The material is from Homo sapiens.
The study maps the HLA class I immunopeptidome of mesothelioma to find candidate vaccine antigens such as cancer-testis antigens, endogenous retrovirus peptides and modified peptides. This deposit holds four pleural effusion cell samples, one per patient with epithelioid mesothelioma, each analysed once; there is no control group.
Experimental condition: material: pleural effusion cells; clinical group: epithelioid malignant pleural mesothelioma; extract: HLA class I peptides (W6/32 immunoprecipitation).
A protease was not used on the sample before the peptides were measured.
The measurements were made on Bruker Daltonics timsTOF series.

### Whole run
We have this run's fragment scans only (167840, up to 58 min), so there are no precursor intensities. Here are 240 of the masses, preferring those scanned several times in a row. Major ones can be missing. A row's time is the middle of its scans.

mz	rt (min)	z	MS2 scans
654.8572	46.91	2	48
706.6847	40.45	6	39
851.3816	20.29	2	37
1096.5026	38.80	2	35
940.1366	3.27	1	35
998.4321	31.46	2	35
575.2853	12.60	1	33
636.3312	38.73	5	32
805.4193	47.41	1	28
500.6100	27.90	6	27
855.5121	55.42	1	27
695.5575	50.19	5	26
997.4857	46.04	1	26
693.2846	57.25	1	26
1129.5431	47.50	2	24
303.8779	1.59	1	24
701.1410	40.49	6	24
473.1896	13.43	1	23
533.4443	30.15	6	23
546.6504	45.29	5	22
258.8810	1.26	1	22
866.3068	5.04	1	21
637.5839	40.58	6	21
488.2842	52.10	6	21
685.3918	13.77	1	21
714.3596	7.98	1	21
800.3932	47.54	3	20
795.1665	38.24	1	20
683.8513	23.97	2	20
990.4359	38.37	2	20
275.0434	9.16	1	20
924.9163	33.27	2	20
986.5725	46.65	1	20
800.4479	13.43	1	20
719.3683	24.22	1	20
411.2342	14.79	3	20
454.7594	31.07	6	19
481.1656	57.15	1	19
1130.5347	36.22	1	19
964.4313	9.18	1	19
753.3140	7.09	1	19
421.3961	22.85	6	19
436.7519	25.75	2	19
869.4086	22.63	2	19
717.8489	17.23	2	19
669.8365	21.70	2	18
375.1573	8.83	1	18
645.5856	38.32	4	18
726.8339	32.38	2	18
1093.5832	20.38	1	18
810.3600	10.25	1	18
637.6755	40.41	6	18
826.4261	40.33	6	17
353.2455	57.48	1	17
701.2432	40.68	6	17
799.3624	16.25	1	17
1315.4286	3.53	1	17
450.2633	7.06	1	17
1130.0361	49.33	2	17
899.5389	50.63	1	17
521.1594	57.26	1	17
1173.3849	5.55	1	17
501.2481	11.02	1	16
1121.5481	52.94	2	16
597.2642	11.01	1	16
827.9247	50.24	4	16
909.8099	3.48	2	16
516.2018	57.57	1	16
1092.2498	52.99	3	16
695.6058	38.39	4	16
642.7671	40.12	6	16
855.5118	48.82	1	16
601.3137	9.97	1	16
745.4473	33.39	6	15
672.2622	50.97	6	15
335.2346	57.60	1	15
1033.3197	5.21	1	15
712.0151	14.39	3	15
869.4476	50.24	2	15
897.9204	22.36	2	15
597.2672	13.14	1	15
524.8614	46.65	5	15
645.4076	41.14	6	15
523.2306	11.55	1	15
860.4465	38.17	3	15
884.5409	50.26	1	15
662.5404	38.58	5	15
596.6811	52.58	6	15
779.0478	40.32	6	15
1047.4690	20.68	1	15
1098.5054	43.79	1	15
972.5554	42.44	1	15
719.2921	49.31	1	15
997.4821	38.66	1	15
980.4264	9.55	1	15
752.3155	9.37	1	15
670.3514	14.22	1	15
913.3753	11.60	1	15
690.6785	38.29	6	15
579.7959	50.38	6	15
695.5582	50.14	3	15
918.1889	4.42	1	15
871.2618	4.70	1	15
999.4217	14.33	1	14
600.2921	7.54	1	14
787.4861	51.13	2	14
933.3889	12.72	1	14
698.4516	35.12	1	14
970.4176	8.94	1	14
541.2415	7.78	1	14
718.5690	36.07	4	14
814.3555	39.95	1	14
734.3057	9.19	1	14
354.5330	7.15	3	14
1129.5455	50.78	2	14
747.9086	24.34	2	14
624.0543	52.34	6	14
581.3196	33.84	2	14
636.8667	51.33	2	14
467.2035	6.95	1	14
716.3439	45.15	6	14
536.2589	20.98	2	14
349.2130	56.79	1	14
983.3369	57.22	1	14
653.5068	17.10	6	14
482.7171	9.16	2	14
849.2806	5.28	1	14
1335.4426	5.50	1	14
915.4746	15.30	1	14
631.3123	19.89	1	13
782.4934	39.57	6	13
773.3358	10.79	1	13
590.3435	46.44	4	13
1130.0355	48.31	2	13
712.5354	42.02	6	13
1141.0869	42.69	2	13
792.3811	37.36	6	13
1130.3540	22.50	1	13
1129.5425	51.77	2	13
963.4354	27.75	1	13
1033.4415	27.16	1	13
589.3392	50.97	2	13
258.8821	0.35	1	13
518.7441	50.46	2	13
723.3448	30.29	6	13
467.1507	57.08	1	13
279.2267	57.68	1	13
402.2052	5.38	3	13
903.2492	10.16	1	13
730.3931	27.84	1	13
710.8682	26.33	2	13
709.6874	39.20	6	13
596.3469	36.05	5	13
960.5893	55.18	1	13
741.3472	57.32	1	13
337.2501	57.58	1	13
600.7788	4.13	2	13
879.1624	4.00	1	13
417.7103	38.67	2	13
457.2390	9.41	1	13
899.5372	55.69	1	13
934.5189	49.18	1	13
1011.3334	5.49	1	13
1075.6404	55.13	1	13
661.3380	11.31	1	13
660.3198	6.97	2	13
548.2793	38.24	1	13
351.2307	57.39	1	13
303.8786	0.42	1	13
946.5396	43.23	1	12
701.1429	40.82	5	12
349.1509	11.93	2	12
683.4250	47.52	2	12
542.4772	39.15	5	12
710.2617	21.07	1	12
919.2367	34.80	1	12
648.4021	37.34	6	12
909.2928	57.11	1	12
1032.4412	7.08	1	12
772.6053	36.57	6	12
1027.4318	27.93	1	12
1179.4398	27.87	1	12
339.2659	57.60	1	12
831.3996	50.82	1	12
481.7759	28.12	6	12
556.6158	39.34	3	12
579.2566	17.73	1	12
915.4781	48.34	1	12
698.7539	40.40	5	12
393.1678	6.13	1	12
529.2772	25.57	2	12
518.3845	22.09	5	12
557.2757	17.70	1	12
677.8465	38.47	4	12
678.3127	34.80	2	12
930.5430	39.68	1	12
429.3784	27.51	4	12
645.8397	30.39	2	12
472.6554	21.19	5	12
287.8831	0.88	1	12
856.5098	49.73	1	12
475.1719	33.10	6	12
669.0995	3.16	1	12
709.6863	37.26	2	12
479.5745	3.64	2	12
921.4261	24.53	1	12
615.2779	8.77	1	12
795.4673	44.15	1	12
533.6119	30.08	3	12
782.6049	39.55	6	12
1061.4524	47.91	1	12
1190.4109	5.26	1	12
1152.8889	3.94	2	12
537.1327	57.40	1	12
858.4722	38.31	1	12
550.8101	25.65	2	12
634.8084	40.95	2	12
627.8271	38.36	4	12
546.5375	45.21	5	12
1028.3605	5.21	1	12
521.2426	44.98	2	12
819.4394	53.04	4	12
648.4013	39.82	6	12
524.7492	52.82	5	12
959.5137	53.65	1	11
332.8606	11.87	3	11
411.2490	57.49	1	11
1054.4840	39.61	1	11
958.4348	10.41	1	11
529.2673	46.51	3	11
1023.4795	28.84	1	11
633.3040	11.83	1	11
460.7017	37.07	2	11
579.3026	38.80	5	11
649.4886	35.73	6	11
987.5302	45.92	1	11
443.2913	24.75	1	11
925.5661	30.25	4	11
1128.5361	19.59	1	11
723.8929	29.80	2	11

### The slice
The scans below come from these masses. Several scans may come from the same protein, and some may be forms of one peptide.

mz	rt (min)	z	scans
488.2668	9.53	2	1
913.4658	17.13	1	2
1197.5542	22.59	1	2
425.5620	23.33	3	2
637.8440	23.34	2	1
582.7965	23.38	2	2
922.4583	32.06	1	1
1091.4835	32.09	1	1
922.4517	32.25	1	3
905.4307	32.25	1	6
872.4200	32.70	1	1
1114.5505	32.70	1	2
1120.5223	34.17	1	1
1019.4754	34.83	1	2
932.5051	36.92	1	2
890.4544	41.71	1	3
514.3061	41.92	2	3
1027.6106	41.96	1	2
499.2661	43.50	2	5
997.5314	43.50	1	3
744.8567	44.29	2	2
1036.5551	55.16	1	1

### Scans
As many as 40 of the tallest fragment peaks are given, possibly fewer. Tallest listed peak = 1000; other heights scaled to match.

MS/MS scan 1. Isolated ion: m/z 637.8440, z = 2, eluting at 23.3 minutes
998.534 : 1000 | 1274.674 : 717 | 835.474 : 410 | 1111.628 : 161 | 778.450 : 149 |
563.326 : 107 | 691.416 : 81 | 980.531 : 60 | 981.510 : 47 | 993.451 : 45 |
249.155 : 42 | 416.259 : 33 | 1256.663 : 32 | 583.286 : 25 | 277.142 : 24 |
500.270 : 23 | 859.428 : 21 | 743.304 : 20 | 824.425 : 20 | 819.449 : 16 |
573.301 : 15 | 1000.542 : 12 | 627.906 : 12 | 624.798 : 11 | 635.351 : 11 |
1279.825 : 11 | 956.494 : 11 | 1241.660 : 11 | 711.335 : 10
Suggested sequence: YIYGSKFQLR
ID confidence: 99%
From: Ribonuclease P protein subunit p29 (POP4, O95707)
Fragment ions:
998.53 y8
1274.67 prec
835.47 y7
1111.63 y9
778.45 y6
563.33 y4
691.42 y5
980.53 y8-H2O
981.51 y8-NH3
249.16 a2
416.26 y3
859.43 b7

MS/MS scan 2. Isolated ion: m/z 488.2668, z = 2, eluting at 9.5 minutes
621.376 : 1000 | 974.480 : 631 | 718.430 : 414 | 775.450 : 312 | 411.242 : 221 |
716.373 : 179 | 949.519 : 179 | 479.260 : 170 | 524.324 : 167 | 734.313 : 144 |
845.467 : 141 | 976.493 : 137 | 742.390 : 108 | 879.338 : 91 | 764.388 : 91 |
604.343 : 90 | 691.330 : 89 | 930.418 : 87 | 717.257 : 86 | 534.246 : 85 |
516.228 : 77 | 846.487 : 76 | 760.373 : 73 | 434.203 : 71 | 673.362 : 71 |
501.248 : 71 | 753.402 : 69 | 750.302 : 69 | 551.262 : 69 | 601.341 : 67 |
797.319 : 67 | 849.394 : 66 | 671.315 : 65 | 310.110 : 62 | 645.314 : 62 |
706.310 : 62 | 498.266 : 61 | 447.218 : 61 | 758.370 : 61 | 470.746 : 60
Suggested sequence: EAGPPIVHR
ID confidence: 99%
From: Beta-actin-like protein 2 (ACTBL2, Q562R1)
Fragment ions:
621.38 y5
718.43 y6
775.45 y7
411.24 y3
479.26 prec-H2O^2
524.32 y4
846.49 y8
434.20 b5-H2O

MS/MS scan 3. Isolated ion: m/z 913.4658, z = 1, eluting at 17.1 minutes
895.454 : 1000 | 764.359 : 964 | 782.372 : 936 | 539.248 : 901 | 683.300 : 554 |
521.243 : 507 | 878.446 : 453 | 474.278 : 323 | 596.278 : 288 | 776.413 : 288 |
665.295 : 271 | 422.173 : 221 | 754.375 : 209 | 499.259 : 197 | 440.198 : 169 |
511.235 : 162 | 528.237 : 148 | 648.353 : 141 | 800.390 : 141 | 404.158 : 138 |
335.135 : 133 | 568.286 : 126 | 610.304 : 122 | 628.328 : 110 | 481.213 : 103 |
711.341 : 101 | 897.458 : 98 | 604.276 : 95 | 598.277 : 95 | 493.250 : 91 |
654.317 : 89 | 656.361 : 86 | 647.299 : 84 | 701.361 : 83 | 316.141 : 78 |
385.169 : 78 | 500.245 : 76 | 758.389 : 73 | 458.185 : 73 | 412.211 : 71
Suggested sequence: HQSSVGSVL
ID confidence: 99%
From: Utrophin (UTRN, P46939)
Fragment ions:
895.45 prec-H2O
764.36 b8-H2O
782.37 b8
539.25 b5
683.30 b7
521.24 b5-H2O
474.28 y5
596.28 b6
776.41 y8
665.30 b7-H2O
422.17 b4-H2O
754.38 a8
440.20 b4
648.35 y7
568.29 a6
758.39 y8-H2O

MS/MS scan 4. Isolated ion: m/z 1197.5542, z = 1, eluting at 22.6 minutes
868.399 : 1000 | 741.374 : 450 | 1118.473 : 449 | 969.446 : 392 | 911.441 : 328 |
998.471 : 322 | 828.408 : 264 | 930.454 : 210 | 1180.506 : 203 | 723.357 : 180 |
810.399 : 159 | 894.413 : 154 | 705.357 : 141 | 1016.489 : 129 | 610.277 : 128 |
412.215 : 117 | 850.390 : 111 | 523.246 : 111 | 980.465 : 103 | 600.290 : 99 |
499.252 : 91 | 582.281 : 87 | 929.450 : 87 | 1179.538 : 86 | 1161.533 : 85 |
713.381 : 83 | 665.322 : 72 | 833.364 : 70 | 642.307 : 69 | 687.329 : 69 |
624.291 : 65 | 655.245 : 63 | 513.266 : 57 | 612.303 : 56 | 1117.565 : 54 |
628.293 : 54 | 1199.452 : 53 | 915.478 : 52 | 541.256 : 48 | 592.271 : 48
Suggested sequence: EVTPNSLSTSY
ID confidence: 99%
From: Ankyrin repeat and KH domain-containing protein 1 (ANKHD1, Q8IWZ3)
Fragment ions:
868.40 y8
741.37 b7
969.45 y9
911.44 b9-H2O
998.47 b10-H2O
828.41 b8
723.36 b7-H2O
810.40 b8-H2O
1016.49 b10
610.28 b6-H2O
412.22 internal-VTPN
850.39 y8-H2O
523.25 b5-H2O
600.29 a6
499.25 internal-PNSLS
929.45 b9
1179.54 prec-H2O
713.38 a7
513.27 a5
628.29 b6
541.26 b5

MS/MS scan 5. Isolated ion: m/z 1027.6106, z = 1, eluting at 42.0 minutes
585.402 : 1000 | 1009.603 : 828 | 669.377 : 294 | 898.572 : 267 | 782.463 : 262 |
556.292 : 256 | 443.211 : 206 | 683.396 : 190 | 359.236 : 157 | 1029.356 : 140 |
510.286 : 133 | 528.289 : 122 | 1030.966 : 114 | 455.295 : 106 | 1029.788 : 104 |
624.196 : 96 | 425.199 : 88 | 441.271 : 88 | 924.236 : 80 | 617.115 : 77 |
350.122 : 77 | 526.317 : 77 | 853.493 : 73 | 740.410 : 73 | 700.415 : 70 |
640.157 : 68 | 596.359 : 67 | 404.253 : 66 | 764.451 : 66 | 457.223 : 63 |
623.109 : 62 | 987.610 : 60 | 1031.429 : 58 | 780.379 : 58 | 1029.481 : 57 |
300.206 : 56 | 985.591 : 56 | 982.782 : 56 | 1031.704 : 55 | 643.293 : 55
Suggested sequence: EVVDLLLAR
ID confidence: 99%
From: Ankyrin repeat and KH domain-containing protein 1 (ANKHD1, Q8IWZ3)
Fragment ions:
585.40 y5
1009.60 prec-H2O
669.38 b6
898.57 y8
782.46 b7
556.29 b5
443.21 b4
683.40 y6-NH3
359.24 y3
455.30 y4-NH3
425.20 b4-H2O
441.27 internal-VDLL
853.49 b8
700.42 y6
764.45 b7-H2O

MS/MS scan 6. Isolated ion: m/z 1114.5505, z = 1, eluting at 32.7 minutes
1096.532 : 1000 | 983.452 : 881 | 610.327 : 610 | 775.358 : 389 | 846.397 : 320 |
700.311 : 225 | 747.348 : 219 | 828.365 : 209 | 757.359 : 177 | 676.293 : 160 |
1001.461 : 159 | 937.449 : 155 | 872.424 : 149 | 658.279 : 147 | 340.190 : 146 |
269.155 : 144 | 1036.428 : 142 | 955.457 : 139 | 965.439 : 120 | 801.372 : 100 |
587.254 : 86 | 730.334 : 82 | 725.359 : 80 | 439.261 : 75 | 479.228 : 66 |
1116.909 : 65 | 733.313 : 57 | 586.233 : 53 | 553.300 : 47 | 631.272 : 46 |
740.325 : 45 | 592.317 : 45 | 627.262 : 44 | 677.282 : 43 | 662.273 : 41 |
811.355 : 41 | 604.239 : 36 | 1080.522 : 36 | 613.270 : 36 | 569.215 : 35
Suggested sequence: EIFDGNVAHI
ID confidence: 99%
From: Utrophin (UTRN, P46939)
Fragment ions:
1096.53 prec-H2O
983.45 b9
610.33 y6
775.36 b7
846.40 b8
828.37 b8-H2O
757.36 b7-H2O
676.29 b6
872.42 y8
658.28 b6-H2O
340.19 y3
269.16 y2
955.46 a9
965.44 b9-H2O
725.36 y7
439.26 y4
553.30 y5

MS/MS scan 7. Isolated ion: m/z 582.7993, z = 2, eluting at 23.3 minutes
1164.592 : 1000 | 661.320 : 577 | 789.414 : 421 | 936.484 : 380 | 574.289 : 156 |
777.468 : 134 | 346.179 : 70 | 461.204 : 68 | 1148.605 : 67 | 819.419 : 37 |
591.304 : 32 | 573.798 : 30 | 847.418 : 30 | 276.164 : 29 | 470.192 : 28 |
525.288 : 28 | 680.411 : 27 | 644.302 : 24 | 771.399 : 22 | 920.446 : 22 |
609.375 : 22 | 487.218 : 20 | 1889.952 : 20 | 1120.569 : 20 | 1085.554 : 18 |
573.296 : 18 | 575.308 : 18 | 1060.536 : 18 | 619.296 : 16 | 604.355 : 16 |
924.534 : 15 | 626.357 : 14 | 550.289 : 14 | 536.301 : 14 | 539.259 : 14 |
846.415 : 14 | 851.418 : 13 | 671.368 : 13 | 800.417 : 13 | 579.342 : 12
Suggested sequence: DIFKSIDGNR
ID confidence: 99%
From: Utrophin (UTRN, P46939)
Fragment ions:
1164.59 prec
661.32 y6
789.41 y7
936.48 y8
574.29 y5
346.18 y3
461.20 y4
819.42 b7
591.30 b5
573.80 prec-H2O^2
276.16 internal-FK
525.29 y9^2
644.30 y6-NH3
771.40 y7-H2O
573.30 b5-H2O

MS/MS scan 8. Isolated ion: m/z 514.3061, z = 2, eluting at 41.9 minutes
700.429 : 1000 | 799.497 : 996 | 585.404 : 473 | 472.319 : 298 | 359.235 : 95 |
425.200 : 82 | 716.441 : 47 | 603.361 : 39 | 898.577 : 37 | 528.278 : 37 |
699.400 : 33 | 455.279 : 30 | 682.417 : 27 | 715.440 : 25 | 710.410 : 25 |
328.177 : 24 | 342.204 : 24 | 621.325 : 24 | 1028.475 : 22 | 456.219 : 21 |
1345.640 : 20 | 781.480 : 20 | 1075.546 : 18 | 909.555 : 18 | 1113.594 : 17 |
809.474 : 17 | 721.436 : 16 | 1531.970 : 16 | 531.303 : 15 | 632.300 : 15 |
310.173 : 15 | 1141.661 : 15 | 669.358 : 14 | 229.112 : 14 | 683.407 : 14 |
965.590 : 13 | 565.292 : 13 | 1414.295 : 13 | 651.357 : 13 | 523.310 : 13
The same neutral mass as scan 5, in a different charge state and at about the same time. The peaks in common include scan 5's y3, y5, y6 and y8.
Suggested sequence: EVVDLLLAR
ID confidence: 99%
From: Ankyrin repeat and KH domain-containing protein 1 (ANKHD1, Q8IWZ3)
Fragment ions:
700.43 y6
799.50 y7
585.40 y5
472.32 y4
359.24 y3
425.20 b4-H2O
898.58 y8
455.28 internal-DLLL
682.42 y6-H2O
328.18 b3
342.20 y3-NH3
781.48 y7-H2O
310.17 b3-H2O
229.11 b2
683.41 y6-NH3
651.36 b6-H2O

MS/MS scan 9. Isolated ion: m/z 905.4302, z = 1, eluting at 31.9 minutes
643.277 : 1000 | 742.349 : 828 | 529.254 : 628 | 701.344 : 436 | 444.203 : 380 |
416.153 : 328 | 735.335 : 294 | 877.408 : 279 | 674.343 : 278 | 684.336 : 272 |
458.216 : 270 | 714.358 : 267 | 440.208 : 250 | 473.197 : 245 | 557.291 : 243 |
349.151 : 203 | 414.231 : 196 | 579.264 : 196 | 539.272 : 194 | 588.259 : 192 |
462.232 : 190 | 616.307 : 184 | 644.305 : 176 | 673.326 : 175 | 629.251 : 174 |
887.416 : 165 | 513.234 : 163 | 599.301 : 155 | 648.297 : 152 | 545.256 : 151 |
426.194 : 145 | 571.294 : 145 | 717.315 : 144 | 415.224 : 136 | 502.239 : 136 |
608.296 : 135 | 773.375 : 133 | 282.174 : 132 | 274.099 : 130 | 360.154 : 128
Suggested sequence: AVSEGLSGW
ID confidence: 99%
From: Ankyrin repeat and KH domain-containing protein 1 (ANKHD1, Q8IWZ3)
Fragment ions:
701.34 b8
444.20 b5
735.34 y7
557.29 b6
349.15 y3
539.27 b6-H2O
462.23 y4
887.42 prec-H2O
648.30 y6
426.19 b5-H2O
717.32 y7-H2O
274.10 internal-SEG

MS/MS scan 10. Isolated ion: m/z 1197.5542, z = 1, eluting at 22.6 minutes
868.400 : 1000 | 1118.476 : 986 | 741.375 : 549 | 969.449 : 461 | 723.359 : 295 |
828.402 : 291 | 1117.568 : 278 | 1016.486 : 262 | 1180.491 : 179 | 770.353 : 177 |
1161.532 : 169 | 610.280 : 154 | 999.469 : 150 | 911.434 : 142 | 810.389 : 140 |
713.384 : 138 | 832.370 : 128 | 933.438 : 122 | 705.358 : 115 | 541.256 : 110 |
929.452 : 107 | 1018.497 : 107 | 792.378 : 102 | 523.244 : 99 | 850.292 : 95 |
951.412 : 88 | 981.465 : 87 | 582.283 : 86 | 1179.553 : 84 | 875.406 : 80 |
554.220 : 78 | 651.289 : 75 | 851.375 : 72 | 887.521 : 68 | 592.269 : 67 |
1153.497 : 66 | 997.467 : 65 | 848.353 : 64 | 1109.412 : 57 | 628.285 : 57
The same precursor as scan 4 and at about the same time. The peaks in common include that scan's b5, b6, b7, b8, b9, b10, y8 and y9.
Suggested sequence: EVTPNSLSTSY
ID confidence: 99%
From: Ankyrin repeat and KH domain-containing protein 1 (ANKHD1, Q8IWZ3)
Fragment ions:
868.40 y8
741.38 b7
969.45 y9
723.36 b7-H2O
828.40 b8
1016.49 b10
610.28 b6-H2O
999.47 b10-NH3
911.43 b9-H2O
810.39 b8-H2O
713.38 a7
541.26 b5
929.45 b9
523.24 b5-H2O
1179.55 prec-H2O
851.38 y8-NH3
628.29 b6

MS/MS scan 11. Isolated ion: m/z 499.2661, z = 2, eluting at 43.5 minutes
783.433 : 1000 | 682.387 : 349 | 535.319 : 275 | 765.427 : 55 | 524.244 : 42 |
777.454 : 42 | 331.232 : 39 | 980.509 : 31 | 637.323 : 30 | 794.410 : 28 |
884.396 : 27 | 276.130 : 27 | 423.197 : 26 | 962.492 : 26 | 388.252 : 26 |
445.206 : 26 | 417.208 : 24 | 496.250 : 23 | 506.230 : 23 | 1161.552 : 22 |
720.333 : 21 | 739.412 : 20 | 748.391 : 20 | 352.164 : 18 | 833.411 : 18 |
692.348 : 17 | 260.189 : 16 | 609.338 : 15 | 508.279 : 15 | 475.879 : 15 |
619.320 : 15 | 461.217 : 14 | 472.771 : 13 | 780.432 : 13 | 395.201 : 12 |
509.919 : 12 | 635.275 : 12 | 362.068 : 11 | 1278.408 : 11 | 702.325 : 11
Suggested sequence: DVTFFGALK
ID confidence: 99%
From: Tumor necrosis factor ligand superfamily member 13B (TNFSF13B, Q9Y275)
Fragment ions:
783.43 y7
682.39 y6
535.32 y5
765.43 y7-H2O
331.23 y3
276.13 internal-FGA
423.20 internal-FFGA
388.25 y4
445.21 b4-H2O
720.33 b7-H2O
352.16 internal-FFG
833.41 b8-H2O

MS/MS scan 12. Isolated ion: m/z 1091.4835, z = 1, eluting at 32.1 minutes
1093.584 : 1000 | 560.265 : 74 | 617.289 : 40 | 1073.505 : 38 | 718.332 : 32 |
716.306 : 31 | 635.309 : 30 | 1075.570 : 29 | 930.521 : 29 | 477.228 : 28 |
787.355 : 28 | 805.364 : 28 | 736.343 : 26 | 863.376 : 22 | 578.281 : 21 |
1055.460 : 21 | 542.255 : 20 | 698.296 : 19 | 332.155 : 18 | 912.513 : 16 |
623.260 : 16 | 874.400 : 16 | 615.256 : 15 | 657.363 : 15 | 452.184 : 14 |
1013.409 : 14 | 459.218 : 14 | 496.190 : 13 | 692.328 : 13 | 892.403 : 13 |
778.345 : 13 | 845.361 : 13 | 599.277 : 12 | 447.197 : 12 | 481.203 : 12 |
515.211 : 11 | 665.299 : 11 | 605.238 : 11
Suggested sequence: DIFTTGTSSY
ID confidence: 99%
From: Putative tyrosine carboxypeptidase MATCAP2 (MATCAP2, Q8NCT3)
Fragment ions:
560.27 b5-H2O
617.29 b6-H2O
718.33 b7-H2O
716.31 y7
635.31 b6
477.23 b4
805.36 b8-H2O
736.34 b7
863.38 y8
578.28 b5
698.30 y7-H2O
615.26 y6
496.19 y5-H2O
892.40 b9-H2O
845.36 y8-H2O

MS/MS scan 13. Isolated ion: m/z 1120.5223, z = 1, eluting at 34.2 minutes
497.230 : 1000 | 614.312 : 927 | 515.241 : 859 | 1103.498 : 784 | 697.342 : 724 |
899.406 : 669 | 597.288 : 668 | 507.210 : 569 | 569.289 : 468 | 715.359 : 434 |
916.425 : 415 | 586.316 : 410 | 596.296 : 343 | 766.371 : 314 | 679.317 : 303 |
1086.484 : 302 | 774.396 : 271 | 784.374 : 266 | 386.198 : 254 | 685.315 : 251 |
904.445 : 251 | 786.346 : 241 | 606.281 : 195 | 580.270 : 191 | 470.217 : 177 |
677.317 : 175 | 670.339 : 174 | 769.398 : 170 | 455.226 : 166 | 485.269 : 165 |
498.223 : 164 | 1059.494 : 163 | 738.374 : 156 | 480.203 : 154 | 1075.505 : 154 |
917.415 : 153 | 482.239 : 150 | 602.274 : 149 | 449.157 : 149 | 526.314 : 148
Suggested sequence: ESLNAVTSNW
ID confidence: 99%
From: Utrophin (UTRN, P46939)
Fragment ions:
497.23 b5-H2O
614.31 b6
515.24 b5
1103.50 prec-NH3
697.34 b7-H2O
899.41 b9-NH3
597.29 b6-NH3
507.21 y4
715.36 b7
916.43 b9
586.32 a6
596.30 b6-H2O
784.37 b8-H2O
386.20 internal-SLNA
904.45 y8
606.28 y5
677.32 y6
498.22 b5-NH3
917.42 b9 M+1

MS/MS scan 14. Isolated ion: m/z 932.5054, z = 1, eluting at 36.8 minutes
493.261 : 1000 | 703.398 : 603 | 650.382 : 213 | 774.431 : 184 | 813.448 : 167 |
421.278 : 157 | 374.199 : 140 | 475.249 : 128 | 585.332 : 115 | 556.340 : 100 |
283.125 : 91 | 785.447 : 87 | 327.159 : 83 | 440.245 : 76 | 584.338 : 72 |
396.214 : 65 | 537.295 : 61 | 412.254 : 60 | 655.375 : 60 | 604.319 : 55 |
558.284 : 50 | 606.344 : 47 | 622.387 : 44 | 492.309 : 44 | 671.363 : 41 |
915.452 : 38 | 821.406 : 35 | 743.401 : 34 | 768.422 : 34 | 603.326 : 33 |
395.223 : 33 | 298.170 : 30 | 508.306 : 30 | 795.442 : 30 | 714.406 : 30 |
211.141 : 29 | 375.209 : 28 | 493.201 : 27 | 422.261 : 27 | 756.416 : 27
Suggested sequence: SAAPLPLYT
ID confidence: 99%
From: Histone deacetylase 4 (HDAC4, P56524)
Fragment ions:
493.26 y4
703.40 y6
650.38 b7
774.43 y7
813.45 b8
421.28 internal-PLPL
374.20 internal-PLY
475.25 y4-H2O
283.13 y2
785.45 a8
327.16 b4
440.25 b5
584.34 internal-PLPLY
396.21 y3
537.30 b6
412.25 a5
606.34 y5
622.39 a7
795.44 b8-H2O
211.14 internal-PL
375.21 internal-PLY M+1
756.42 y7-H2O

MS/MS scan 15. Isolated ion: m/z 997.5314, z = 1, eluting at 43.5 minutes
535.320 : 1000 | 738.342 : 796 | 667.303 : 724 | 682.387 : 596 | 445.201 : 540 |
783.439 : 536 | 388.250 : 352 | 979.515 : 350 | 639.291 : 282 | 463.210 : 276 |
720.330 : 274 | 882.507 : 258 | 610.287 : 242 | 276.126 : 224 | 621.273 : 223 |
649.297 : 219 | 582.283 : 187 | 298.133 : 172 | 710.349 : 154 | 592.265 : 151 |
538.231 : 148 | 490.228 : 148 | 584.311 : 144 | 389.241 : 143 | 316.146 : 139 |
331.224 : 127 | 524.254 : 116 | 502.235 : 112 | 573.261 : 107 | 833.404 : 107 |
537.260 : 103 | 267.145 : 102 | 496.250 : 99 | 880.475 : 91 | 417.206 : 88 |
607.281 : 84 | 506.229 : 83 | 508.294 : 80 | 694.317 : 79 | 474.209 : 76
The same neutral mass as scan 11, in a different charge state and at about the same time. The peaks in common include scan 11's y3, y4, y5, y6 and y7.
Suggested sequence: DVTFFGALK
ID confidence: 99%
From: Tumor necrosis factor ligand superfamily member 13B (TNFSF13B, Q9Y275)
Fragment ions:
535.32 y5
738.34 b7
667.30 b6
682.39 y6
445.20 b4-H2O
783.44 y7
388.25 y4
979.52 prec-H2O
463.21 b4
720.33 b7-H2O
882.51 y8
610.29 b5
649.30 b6-H2O
582.28 a5
710.35 a7
592.27 b5-H2O
316.15 b3
331.22 y3
833.40 b8-H2O

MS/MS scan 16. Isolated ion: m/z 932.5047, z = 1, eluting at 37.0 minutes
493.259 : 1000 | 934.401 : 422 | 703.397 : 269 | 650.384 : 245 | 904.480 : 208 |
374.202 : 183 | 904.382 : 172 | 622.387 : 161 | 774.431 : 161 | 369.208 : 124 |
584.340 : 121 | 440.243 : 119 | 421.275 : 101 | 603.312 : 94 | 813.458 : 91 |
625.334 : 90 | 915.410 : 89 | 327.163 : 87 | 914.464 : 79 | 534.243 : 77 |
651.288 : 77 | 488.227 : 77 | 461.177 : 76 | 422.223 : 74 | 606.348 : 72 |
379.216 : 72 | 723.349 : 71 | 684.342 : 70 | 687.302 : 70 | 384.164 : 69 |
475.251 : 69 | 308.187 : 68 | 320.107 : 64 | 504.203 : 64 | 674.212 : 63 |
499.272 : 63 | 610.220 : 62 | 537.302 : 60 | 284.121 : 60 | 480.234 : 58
The same precursor as scan 14 and at about the same time. Shared peaks include that scan's b5, b6, b7, b8, y4, y5, y6 and y7.
Suggested sequence: SAAPLPLYT
ID confidence: 99%
From: Histone deacetylase 4 (HDAC4, P56524)
Fragment ions:
493.26 y4
703.40 y6
650.38 b7
374.20 internal-PLY
622.39 a7
774.43 y7
584.34 internal-PLPLY
440.24 b5
421.28 internal-PLPL
813.46 b8
327.16 b4
914.46 prec-H2O
422.22 b5-H2O
606.35 y5
475.25 y4-H2O
537.30 b6

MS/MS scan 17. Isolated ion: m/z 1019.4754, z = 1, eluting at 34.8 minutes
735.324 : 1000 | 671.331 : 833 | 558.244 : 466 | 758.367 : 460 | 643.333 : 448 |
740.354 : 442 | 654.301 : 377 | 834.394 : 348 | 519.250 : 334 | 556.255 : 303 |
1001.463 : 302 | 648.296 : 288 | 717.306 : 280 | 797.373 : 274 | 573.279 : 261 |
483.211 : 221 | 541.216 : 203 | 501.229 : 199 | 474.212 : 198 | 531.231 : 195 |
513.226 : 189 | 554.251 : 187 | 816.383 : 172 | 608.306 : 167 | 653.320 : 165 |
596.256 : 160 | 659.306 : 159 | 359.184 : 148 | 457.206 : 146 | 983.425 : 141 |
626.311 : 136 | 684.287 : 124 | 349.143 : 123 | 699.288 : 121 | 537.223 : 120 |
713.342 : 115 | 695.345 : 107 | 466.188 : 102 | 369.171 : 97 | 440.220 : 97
Against scan 9, the neutral mass is about 114.05 Da heavier. Shared peaks include that scan's y3, y6 and y7. Moved by the same mass: that scan's b5 to 558.24 (b6 here), b6 to 671.33 (b7 here).
Suggested sequence: NAVSEGLSGW
ID confidence: 99%
From: Ankyrin repeat and KH domain-containing protein 1 (ANKHD1, Q8IWZ3)
Fragment ions:
735.32 y7
671.33 b7
558.24 b6
758.37 b8
643.33 a7
740.35 b8-H2O
654.30 b7-NH3
834.39 y8
519.25 y5
1001.46 prec-H2O
648.30 y6
717.31 y7-H2O
797.37 b9-H2O
483.21 b5-H2O
541.22 b6-NH3
501.23 b5
816.38 y8-H2O
653.32 b7-H2O
349.14 y3

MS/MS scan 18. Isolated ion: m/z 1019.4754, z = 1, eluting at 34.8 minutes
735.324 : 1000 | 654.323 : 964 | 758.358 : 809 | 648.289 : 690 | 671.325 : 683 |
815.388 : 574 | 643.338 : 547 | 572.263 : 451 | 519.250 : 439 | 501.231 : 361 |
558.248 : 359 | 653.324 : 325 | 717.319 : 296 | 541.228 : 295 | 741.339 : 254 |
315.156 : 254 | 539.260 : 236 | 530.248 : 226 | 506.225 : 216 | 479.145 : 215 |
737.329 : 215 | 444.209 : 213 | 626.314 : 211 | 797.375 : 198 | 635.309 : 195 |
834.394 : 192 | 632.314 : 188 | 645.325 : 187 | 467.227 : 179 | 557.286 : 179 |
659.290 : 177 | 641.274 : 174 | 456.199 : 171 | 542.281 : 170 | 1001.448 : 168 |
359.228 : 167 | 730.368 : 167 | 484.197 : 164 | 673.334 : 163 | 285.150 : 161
The same precursor as scan 17 and at about the same time. Shared peaks include scan 17's b5, b6, b7, b8, y5, y6, y7 and y8.
Suggested sequence: NAVSEGLSGW
ID confidence: 99%
From: Ankyrin repeat and KH domain-containing protein 1 (ANKHD1, Q8IWZ3)
Fragment ions:
735.32 y7
758.36 b8
648.29 y6
671.33 b7
815.39 b9
643.34 a7
519.25 y5
501.23 b5
558.25 b6
653.32 b7-H2O
717.32 y7-H2O
541.23 b6-NH3
741.34 b8-NH3
530.25 a6
797.38 b9-H2O
834.39 y8
1001.45 prec-H2O
730.37 a8
484.20 b5-NH3
285.15 b3

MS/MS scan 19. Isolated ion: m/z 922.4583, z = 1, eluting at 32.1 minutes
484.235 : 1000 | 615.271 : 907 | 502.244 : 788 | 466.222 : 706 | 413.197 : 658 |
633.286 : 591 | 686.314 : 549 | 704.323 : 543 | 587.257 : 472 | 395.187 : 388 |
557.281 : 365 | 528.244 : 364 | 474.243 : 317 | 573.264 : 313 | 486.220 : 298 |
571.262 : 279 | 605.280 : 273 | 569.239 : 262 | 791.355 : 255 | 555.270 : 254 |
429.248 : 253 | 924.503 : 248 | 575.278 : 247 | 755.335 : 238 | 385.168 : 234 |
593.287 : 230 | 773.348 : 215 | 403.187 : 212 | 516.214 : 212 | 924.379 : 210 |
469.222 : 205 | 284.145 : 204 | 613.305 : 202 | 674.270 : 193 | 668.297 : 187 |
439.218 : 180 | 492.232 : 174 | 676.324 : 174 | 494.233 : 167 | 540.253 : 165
Suggested sequence: ETVTAMASL
ID confidence: 90%
From: Histone deacetylase 4 (HDAC4, P56524)
Fragment ions:
484.24 b5-H2O
615.27 b6-H2O
502.24 b5
413.20 b4-H2O
633.29 b6
686.31 b7-H2O
704.32 b7
474.24 y5-H2O
791.36 b8
575.28 y6-H2O
593.29 y6
773.35 b8-H2O
403.19 y4-H2O
492.23 y5
676.32 a7

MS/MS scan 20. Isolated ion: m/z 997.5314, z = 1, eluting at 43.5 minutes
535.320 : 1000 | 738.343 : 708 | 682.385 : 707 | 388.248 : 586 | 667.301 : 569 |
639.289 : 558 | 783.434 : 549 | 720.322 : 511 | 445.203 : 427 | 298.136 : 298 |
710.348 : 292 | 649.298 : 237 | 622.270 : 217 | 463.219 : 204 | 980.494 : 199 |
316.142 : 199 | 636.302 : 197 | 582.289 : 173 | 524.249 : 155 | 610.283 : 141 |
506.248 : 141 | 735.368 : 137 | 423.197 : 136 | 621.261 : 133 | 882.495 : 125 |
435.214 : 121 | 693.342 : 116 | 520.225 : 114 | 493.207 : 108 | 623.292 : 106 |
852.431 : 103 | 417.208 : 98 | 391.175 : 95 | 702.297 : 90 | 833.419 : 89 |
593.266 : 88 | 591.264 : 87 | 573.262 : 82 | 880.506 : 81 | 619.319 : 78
Same precursor as scan 15 and at about the same time. The peaks in common include that scan's b5, b6, b7, y4, y5, y6, y7 and y8.
Suggested sequence: DVTFFGALK
ID confidence: 99%
From: Tumor necrosis factor ligand superfamily member 13B (TNFSF13B, Q9Y275)
Fragment ions:
535.32 y5
738.34 b7
682.39 y6
388.25 y4
667.30 b6
783.43 y7
720.32 b7-H2O
445.20 b4-H2O
710.35 a7
649.30 b6-H2O
463.22 b4
980.49 prec-NH3
316.14 b3
582.29 a5
610.28 b5
423.20 internal-FFGA
882.50 y8
435.21 a4
833.42 b8-H2O

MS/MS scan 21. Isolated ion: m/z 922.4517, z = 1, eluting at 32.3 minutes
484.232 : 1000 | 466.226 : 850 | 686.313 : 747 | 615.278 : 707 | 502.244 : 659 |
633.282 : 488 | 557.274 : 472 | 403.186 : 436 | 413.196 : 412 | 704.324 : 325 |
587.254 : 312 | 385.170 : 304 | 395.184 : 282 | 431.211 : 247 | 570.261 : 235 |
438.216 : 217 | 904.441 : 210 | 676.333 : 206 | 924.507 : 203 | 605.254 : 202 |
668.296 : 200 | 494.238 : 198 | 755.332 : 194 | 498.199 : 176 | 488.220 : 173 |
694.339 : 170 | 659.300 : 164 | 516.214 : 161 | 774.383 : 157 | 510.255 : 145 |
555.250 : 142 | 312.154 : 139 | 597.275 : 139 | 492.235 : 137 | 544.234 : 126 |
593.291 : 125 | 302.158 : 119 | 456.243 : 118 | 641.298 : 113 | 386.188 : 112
The same precursor as scan 19 and at about the same time. Recurring here: scan 19's b5, b6, b7, y5 and y6.
Suggested sequence: ETVTAMASL
ID confidence: 99%
From: Histone deacetylase 4 (HDAC4, P56524)
Fragment ions:
484.23 b5-H2O
686.31 b7-H2O
615.28 b6-H2O
502.24 b5
633.28 b6
403.19 y4-H2O
413.20 b4-H2O
704.32 b7
431.21 b4
904.44 prec-H2O
676.33 a7
492.24 y5
593.29 y6

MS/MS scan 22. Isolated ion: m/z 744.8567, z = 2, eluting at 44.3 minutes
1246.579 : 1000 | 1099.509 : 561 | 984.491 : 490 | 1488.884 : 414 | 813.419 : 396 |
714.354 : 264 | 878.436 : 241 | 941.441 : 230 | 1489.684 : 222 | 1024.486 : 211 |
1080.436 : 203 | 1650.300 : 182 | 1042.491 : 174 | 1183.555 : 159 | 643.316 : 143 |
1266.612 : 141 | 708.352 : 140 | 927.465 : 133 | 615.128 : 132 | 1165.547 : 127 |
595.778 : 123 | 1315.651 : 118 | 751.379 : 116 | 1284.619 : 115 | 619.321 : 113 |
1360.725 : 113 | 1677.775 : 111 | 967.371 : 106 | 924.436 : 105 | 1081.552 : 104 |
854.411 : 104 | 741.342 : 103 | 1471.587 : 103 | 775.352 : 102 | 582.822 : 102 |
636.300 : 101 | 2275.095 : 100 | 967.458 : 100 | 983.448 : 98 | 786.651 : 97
Compared with scan 6, this peptide measures about 374.16 Da heavier. Shared peaks include scan 6's b7 and b9. Moved by the same mass: scan 6's y2 to 643.32 (y5 here), y3 to 714.35 (y6 here), y4 to 813.42 (y7 here), y5 to 927.47 (y8 here), y6 to 984.49 (y9 here).
Suggested sequence: EIFDGNVAHISTW
ID confidence: 99%
From: Utrophin (UTRN, P46939)
Fragment ions:
1246.58 y11
1099.51 y10
984.49 y9
813.42 y7
714.35 y6
1183.56 b11
643.32 y5
1266.61 b12-H2O
927.47 y8
1165.55 b11-H2O
1284.62 b12
775.35 b7
967.46 y9-NH3
983.45 b9

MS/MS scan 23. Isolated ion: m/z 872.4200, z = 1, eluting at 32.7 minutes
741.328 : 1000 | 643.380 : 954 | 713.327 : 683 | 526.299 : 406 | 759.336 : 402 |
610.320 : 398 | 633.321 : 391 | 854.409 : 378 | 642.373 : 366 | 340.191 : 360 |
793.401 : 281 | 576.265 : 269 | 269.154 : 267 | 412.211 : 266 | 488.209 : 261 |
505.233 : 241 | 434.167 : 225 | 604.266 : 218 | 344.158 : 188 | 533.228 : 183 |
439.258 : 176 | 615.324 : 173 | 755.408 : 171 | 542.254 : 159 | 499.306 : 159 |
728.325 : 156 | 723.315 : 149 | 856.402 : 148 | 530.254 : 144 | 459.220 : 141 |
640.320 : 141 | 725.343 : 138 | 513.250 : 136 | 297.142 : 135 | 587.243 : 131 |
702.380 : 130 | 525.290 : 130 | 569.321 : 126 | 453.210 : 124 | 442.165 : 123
Compared with scan 6, the neutral mass is about 242.13 Da lighter. The peaks in common include scan 6's y2, y3, y4, y6 and y7. Shifted by that mass: scan 6's b6 to 434.17 (b4 here), b7 to 533.23 (b5 here), b8 to 604.27 (b6 here), b9 to 741.33 (b7 here).
Suggested sequence: FDGNVAHI
ID confidence: 99%
From: Utrophin (UTRN, P46939)
Fragment ions:
741.33 b7
713.33 a7
610.32 y6
854.41 prec-H2O
340.19 y3
576.27 a6
269.15 y2
505.23 a5
434.17 b4
604.27 b6
533.23 b5
439.26 y4
723.32 b7-H2O
725.34 y7
587.24 b6-NH3

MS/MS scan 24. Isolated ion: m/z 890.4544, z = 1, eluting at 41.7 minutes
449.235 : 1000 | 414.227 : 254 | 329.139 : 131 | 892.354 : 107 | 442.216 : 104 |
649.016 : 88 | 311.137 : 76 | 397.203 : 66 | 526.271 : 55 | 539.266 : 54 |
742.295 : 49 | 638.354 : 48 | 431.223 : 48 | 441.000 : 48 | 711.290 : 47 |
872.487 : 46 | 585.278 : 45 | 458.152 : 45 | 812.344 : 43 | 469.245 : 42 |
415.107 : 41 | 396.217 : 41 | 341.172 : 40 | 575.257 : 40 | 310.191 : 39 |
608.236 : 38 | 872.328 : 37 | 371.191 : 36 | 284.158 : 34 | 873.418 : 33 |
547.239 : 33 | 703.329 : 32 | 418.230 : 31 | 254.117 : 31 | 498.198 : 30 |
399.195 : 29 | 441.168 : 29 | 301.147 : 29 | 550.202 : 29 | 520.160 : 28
Suggested sequence: EAAGIPVSF
ID confidence: 85%
Also possible: EAQLPAVY - 15%
The fragments do not clearly separate these candidates.
From: Histone deacetylase 4 (HDAC4, P56524)
Fragment ions, assuming the first:
449.24 y4
414.23 a5
329.14 b4
442.22 b5
311.14 b4-H2O
539.27 b6
638.35 b7
431.22 y4-H2O
284.16 internal-PVS
873.42 prec-NH3
301.15 a4

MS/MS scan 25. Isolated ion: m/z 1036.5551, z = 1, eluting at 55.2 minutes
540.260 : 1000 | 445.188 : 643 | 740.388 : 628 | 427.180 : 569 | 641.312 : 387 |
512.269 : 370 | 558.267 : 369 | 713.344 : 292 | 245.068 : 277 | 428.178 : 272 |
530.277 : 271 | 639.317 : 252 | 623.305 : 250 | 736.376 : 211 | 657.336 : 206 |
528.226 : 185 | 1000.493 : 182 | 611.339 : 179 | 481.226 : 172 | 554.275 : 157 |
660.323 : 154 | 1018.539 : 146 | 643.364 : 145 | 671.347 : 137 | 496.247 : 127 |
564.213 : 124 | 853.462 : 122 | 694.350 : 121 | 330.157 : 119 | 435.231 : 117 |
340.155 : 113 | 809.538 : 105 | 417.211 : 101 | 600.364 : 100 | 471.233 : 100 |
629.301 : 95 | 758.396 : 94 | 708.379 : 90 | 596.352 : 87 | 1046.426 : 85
Suggested sequence: DELSLVTLF
ID confidence: 95%
From: Tumor necrosis factor ligand superfamily member 13B (TNFSF13B, Q9Y275)
Fragment ions:
540.26 b5-H2O
445.19 b4
740.39 b7-H2O
427.18 b4-H2O
558.27 b5
245.07 b2
428.18 b4-H2O M+1
530.28 a5
639.32 b6-H2O
657.34 b6
1018.54 prec-H2O
853.46 b8-H2O
330.16 a3
758.40 b7

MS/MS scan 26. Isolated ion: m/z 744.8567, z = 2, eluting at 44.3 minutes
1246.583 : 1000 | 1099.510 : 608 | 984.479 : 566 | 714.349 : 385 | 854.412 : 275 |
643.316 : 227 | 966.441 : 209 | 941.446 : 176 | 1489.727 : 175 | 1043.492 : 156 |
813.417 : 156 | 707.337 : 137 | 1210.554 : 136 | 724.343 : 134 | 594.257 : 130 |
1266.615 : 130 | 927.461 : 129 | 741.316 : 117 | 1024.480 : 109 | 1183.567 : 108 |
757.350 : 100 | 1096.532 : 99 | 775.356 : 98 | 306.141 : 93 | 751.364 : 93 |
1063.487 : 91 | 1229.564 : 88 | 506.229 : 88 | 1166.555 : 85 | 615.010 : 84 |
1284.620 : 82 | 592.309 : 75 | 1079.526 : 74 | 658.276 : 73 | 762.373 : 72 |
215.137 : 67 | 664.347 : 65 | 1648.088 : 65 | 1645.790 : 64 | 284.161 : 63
Same precursor as scan 22 and at about the same time. Recurring here: that scan's b12, y5, y6, y7, y8, y9, y10 and y11.
Suggested sequence: EIFDGNVAHISTW
ID confidence: 99%
From: Utrophin (UTRN, P46939)
Fragment ions:
1246.58 y11
1099.51 y10
984.48 y9
714.35 y6
643.32 y5
813.42 y7
1266.62 b12-H2O
927.46 y8
1183.57 b11
757.35 b7-H2O
1096.53 b10
775.36 b7
306.14 y2
1229.56 y11-NH3
1166.56 b11-NH3
1284.62 b12
658.28 b6-H2O
215.14 a2

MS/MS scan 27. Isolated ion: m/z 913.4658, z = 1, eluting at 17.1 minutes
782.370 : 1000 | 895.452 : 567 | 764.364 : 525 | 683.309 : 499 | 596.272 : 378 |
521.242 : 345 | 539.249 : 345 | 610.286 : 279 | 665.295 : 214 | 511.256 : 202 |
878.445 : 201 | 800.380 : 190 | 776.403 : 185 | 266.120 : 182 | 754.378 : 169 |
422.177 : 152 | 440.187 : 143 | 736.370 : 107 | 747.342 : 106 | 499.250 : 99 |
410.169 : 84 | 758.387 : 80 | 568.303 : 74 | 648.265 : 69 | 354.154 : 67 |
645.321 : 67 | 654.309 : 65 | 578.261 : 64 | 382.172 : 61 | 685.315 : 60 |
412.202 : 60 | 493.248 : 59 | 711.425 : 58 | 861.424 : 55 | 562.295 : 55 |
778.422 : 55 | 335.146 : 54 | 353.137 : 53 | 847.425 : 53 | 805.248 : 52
Same precursor as scan 3 and at about the same time. Shared peaks include that scan's b4, b5, b6, b7, b8 and y8.
Suggested sequence: HQSSVGSVL
ID confidence: 99%
From: Utrophin (UTRN, P46939)
Fragment ions:
782.37 b8
895.45 prec-H2O
764.36 b8-H2O
683.31 b7
596.27 b6
521.24 b5-H2O
539.25 b5
665.30 b7-H2O
511.26 a5
776.40 y8
266.12 b2
754.38 a8
422.18 b4-H2O
440.19 b4
758.39 y8-H2O
578.26 b6-H2O

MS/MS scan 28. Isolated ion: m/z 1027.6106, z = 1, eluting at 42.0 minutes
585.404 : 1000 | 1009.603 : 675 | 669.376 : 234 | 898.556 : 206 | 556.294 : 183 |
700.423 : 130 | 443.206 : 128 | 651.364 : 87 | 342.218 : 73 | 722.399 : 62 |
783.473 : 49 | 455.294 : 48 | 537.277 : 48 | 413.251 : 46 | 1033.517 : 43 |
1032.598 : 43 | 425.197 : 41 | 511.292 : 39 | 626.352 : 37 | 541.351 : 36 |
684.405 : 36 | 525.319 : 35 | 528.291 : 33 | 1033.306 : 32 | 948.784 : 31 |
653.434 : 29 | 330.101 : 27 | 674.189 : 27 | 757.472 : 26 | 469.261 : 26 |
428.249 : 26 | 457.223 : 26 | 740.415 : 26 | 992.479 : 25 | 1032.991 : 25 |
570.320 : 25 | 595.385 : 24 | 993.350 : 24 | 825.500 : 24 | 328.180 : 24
The same precursor as scan 5 and at about the same time. The peaks in common include that scan's b4, b5, b6, y5, y6 and y8.
Suggested sequence: EVVDLLLAR
ID confidence: 98%
From: Ankyrin repeat and KH domain-containing protein 1 (ANKHD1, Q8IWZ3)
Fragment ions:
585.40 y5
1009.60 prec-H2O
669.38 b6
898.56 y8
556.29 b5
700.42 y6
443.21 b4
651.36 b6-H2O
455.29 y4-NH3
425.20 b4-H2O
528.29 a5
328.18 b3

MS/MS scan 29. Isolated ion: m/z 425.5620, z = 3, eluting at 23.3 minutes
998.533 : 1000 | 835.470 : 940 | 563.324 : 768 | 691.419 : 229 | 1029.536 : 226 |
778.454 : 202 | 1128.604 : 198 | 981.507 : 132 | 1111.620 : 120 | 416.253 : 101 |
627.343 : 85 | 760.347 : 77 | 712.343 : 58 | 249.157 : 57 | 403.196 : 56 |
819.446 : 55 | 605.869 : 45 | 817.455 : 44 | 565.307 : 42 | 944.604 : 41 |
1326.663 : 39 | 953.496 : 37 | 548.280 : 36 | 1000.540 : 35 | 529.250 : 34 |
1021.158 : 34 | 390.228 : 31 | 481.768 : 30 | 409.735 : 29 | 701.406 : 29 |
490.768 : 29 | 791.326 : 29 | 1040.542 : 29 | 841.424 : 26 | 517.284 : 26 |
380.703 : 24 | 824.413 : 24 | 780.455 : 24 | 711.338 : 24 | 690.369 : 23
The same neutral mass as scan 1, in a different charge state and at about the same time. Recurring here: that scan's y3, y4, y5, y6, y7, y8 and y9.
Suggested sequence: YIYGSKFQLR
ID confidence: 99%
From: Ribonuclease P protein subunit p29 (POP4, O95707)
Fragment ions:
998.53 y8
835.47 y7
563.32 y4
691.42 y5
778.45 y6
981.51 y8-NH3
1111.62 y9
416.25 y3
249.16 a2
817.46 y7-H2O
490.77 y8-H2O^2
841.42 b7-H2O

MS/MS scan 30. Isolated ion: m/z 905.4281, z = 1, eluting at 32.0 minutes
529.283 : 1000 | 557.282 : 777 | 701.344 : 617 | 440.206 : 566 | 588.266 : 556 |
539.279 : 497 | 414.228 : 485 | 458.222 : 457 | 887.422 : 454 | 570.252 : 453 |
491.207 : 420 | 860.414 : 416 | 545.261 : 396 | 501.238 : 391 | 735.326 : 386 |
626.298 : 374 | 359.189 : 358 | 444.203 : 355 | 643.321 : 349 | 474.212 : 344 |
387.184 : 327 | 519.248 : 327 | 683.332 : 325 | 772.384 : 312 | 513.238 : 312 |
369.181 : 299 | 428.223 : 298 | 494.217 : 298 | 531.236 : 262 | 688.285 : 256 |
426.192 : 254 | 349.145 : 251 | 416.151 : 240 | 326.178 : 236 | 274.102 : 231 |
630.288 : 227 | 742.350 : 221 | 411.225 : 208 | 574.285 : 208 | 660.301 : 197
The same precursor as scan 9 and at about the same time. Recurring here: scan 9's b5, b6, b8, y3 and y7.
Suggested sequence: AVSEGLSGW
ID confidence: 99%
From: Ankyrin repeat and KH domain-containing protein 1 (ANKHD1, Q8IWZ3)
Fragment ions:
529.28 a6
557.28 b6
701.34 b8
539.28 b6-H2O
887.42 prec-H2O
501.24 y5-H2O
735.33 y7
626.30 b7-H2O
359.19 a4
444.20 b5
387.18 b4
519.25 y5
683.33 b8-H2O
369.18 b4-H2O
426.19 b5-H2O
349.15 y3
274.10 internal-SEG
630.29 y6-H2O

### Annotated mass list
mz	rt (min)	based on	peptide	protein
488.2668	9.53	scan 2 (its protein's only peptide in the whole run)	EAGPPIVHR	ACTBL2 (rests on one peptide)
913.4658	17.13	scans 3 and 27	HQSSVGSVL	UTRN
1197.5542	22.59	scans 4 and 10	EVTPNSLSTSY	ANKHD1
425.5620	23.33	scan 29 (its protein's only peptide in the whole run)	YIYGSKFQLR	POP4 (rests on one peptide)
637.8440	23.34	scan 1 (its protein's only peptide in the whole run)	YIYGSKFQLR	POP4 (rests on one peptide)
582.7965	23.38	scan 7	DIFKSIDGNR	UTRN
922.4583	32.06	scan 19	ETVTAMASL	HDAC4
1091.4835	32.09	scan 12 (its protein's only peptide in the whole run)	DIFTTGTSSY	MATCAP2 (rests on one peptide)
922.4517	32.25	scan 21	ETVTAMASL	HDAC4
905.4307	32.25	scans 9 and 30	AVSEGLSGW	ANKHD1
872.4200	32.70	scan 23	FDGNVAHI	UTRN
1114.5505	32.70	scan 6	EIFDGNVAHI	UTRN
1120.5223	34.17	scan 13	ESLNAVTSNW	UTRN
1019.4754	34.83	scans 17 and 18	NAVSEGLSGW	ANKHD1
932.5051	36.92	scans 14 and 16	SAAPLPLYT	HDAC4
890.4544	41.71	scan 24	EAAGIPVSF	HDAC4
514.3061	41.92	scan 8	EVVDLLLAR	ANKHD1
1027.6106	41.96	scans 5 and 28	EVVDLLLAR	ANKHD1
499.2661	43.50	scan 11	DVTFFGALK	TNFSF13B
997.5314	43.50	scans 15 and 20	DVTFFGALK	TNFSF13B
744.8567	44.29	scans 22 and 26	EIFDGNVAHISTW	UTRN
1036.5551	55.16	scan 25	DELSLVTLF	TNFSF13B

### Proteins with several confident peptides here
- Scans 3, 6, 7, 13, 22, 23, 26 and 27: 6 peptides of Utrophin (UTRN, P46939). These scans cover residues 362-370, 1655-1667, 2504-2513 and 2673-2682 of its 3433 residues.
- Scans 4, 5, 8, 9, 10, 17, 18, 28 and 30: 4 peptides of Ankyrin repeat and KH domain-containing protein 1 (ANKHD1, Q8IWZ3). These scans cover residues 1136-1144, 1651-1661 and 2406-2415 of its 2542 residues.
- Scans 11, 15, 20 and 25: 2 peptides of Tumor necrosis factor ligand superfamily member 13B (TNFSF13B, Q9Y275). These scans cover residues 222-230 and 275-283 of its 285 residues.
- Scans 14, 16, 19, 21 and 24: 3 peptides of Histone deacetylase 4 (HDAC4, P56524). These scans cover residues 339-347, 613-621 and 1054-1062 of its 1084 residues.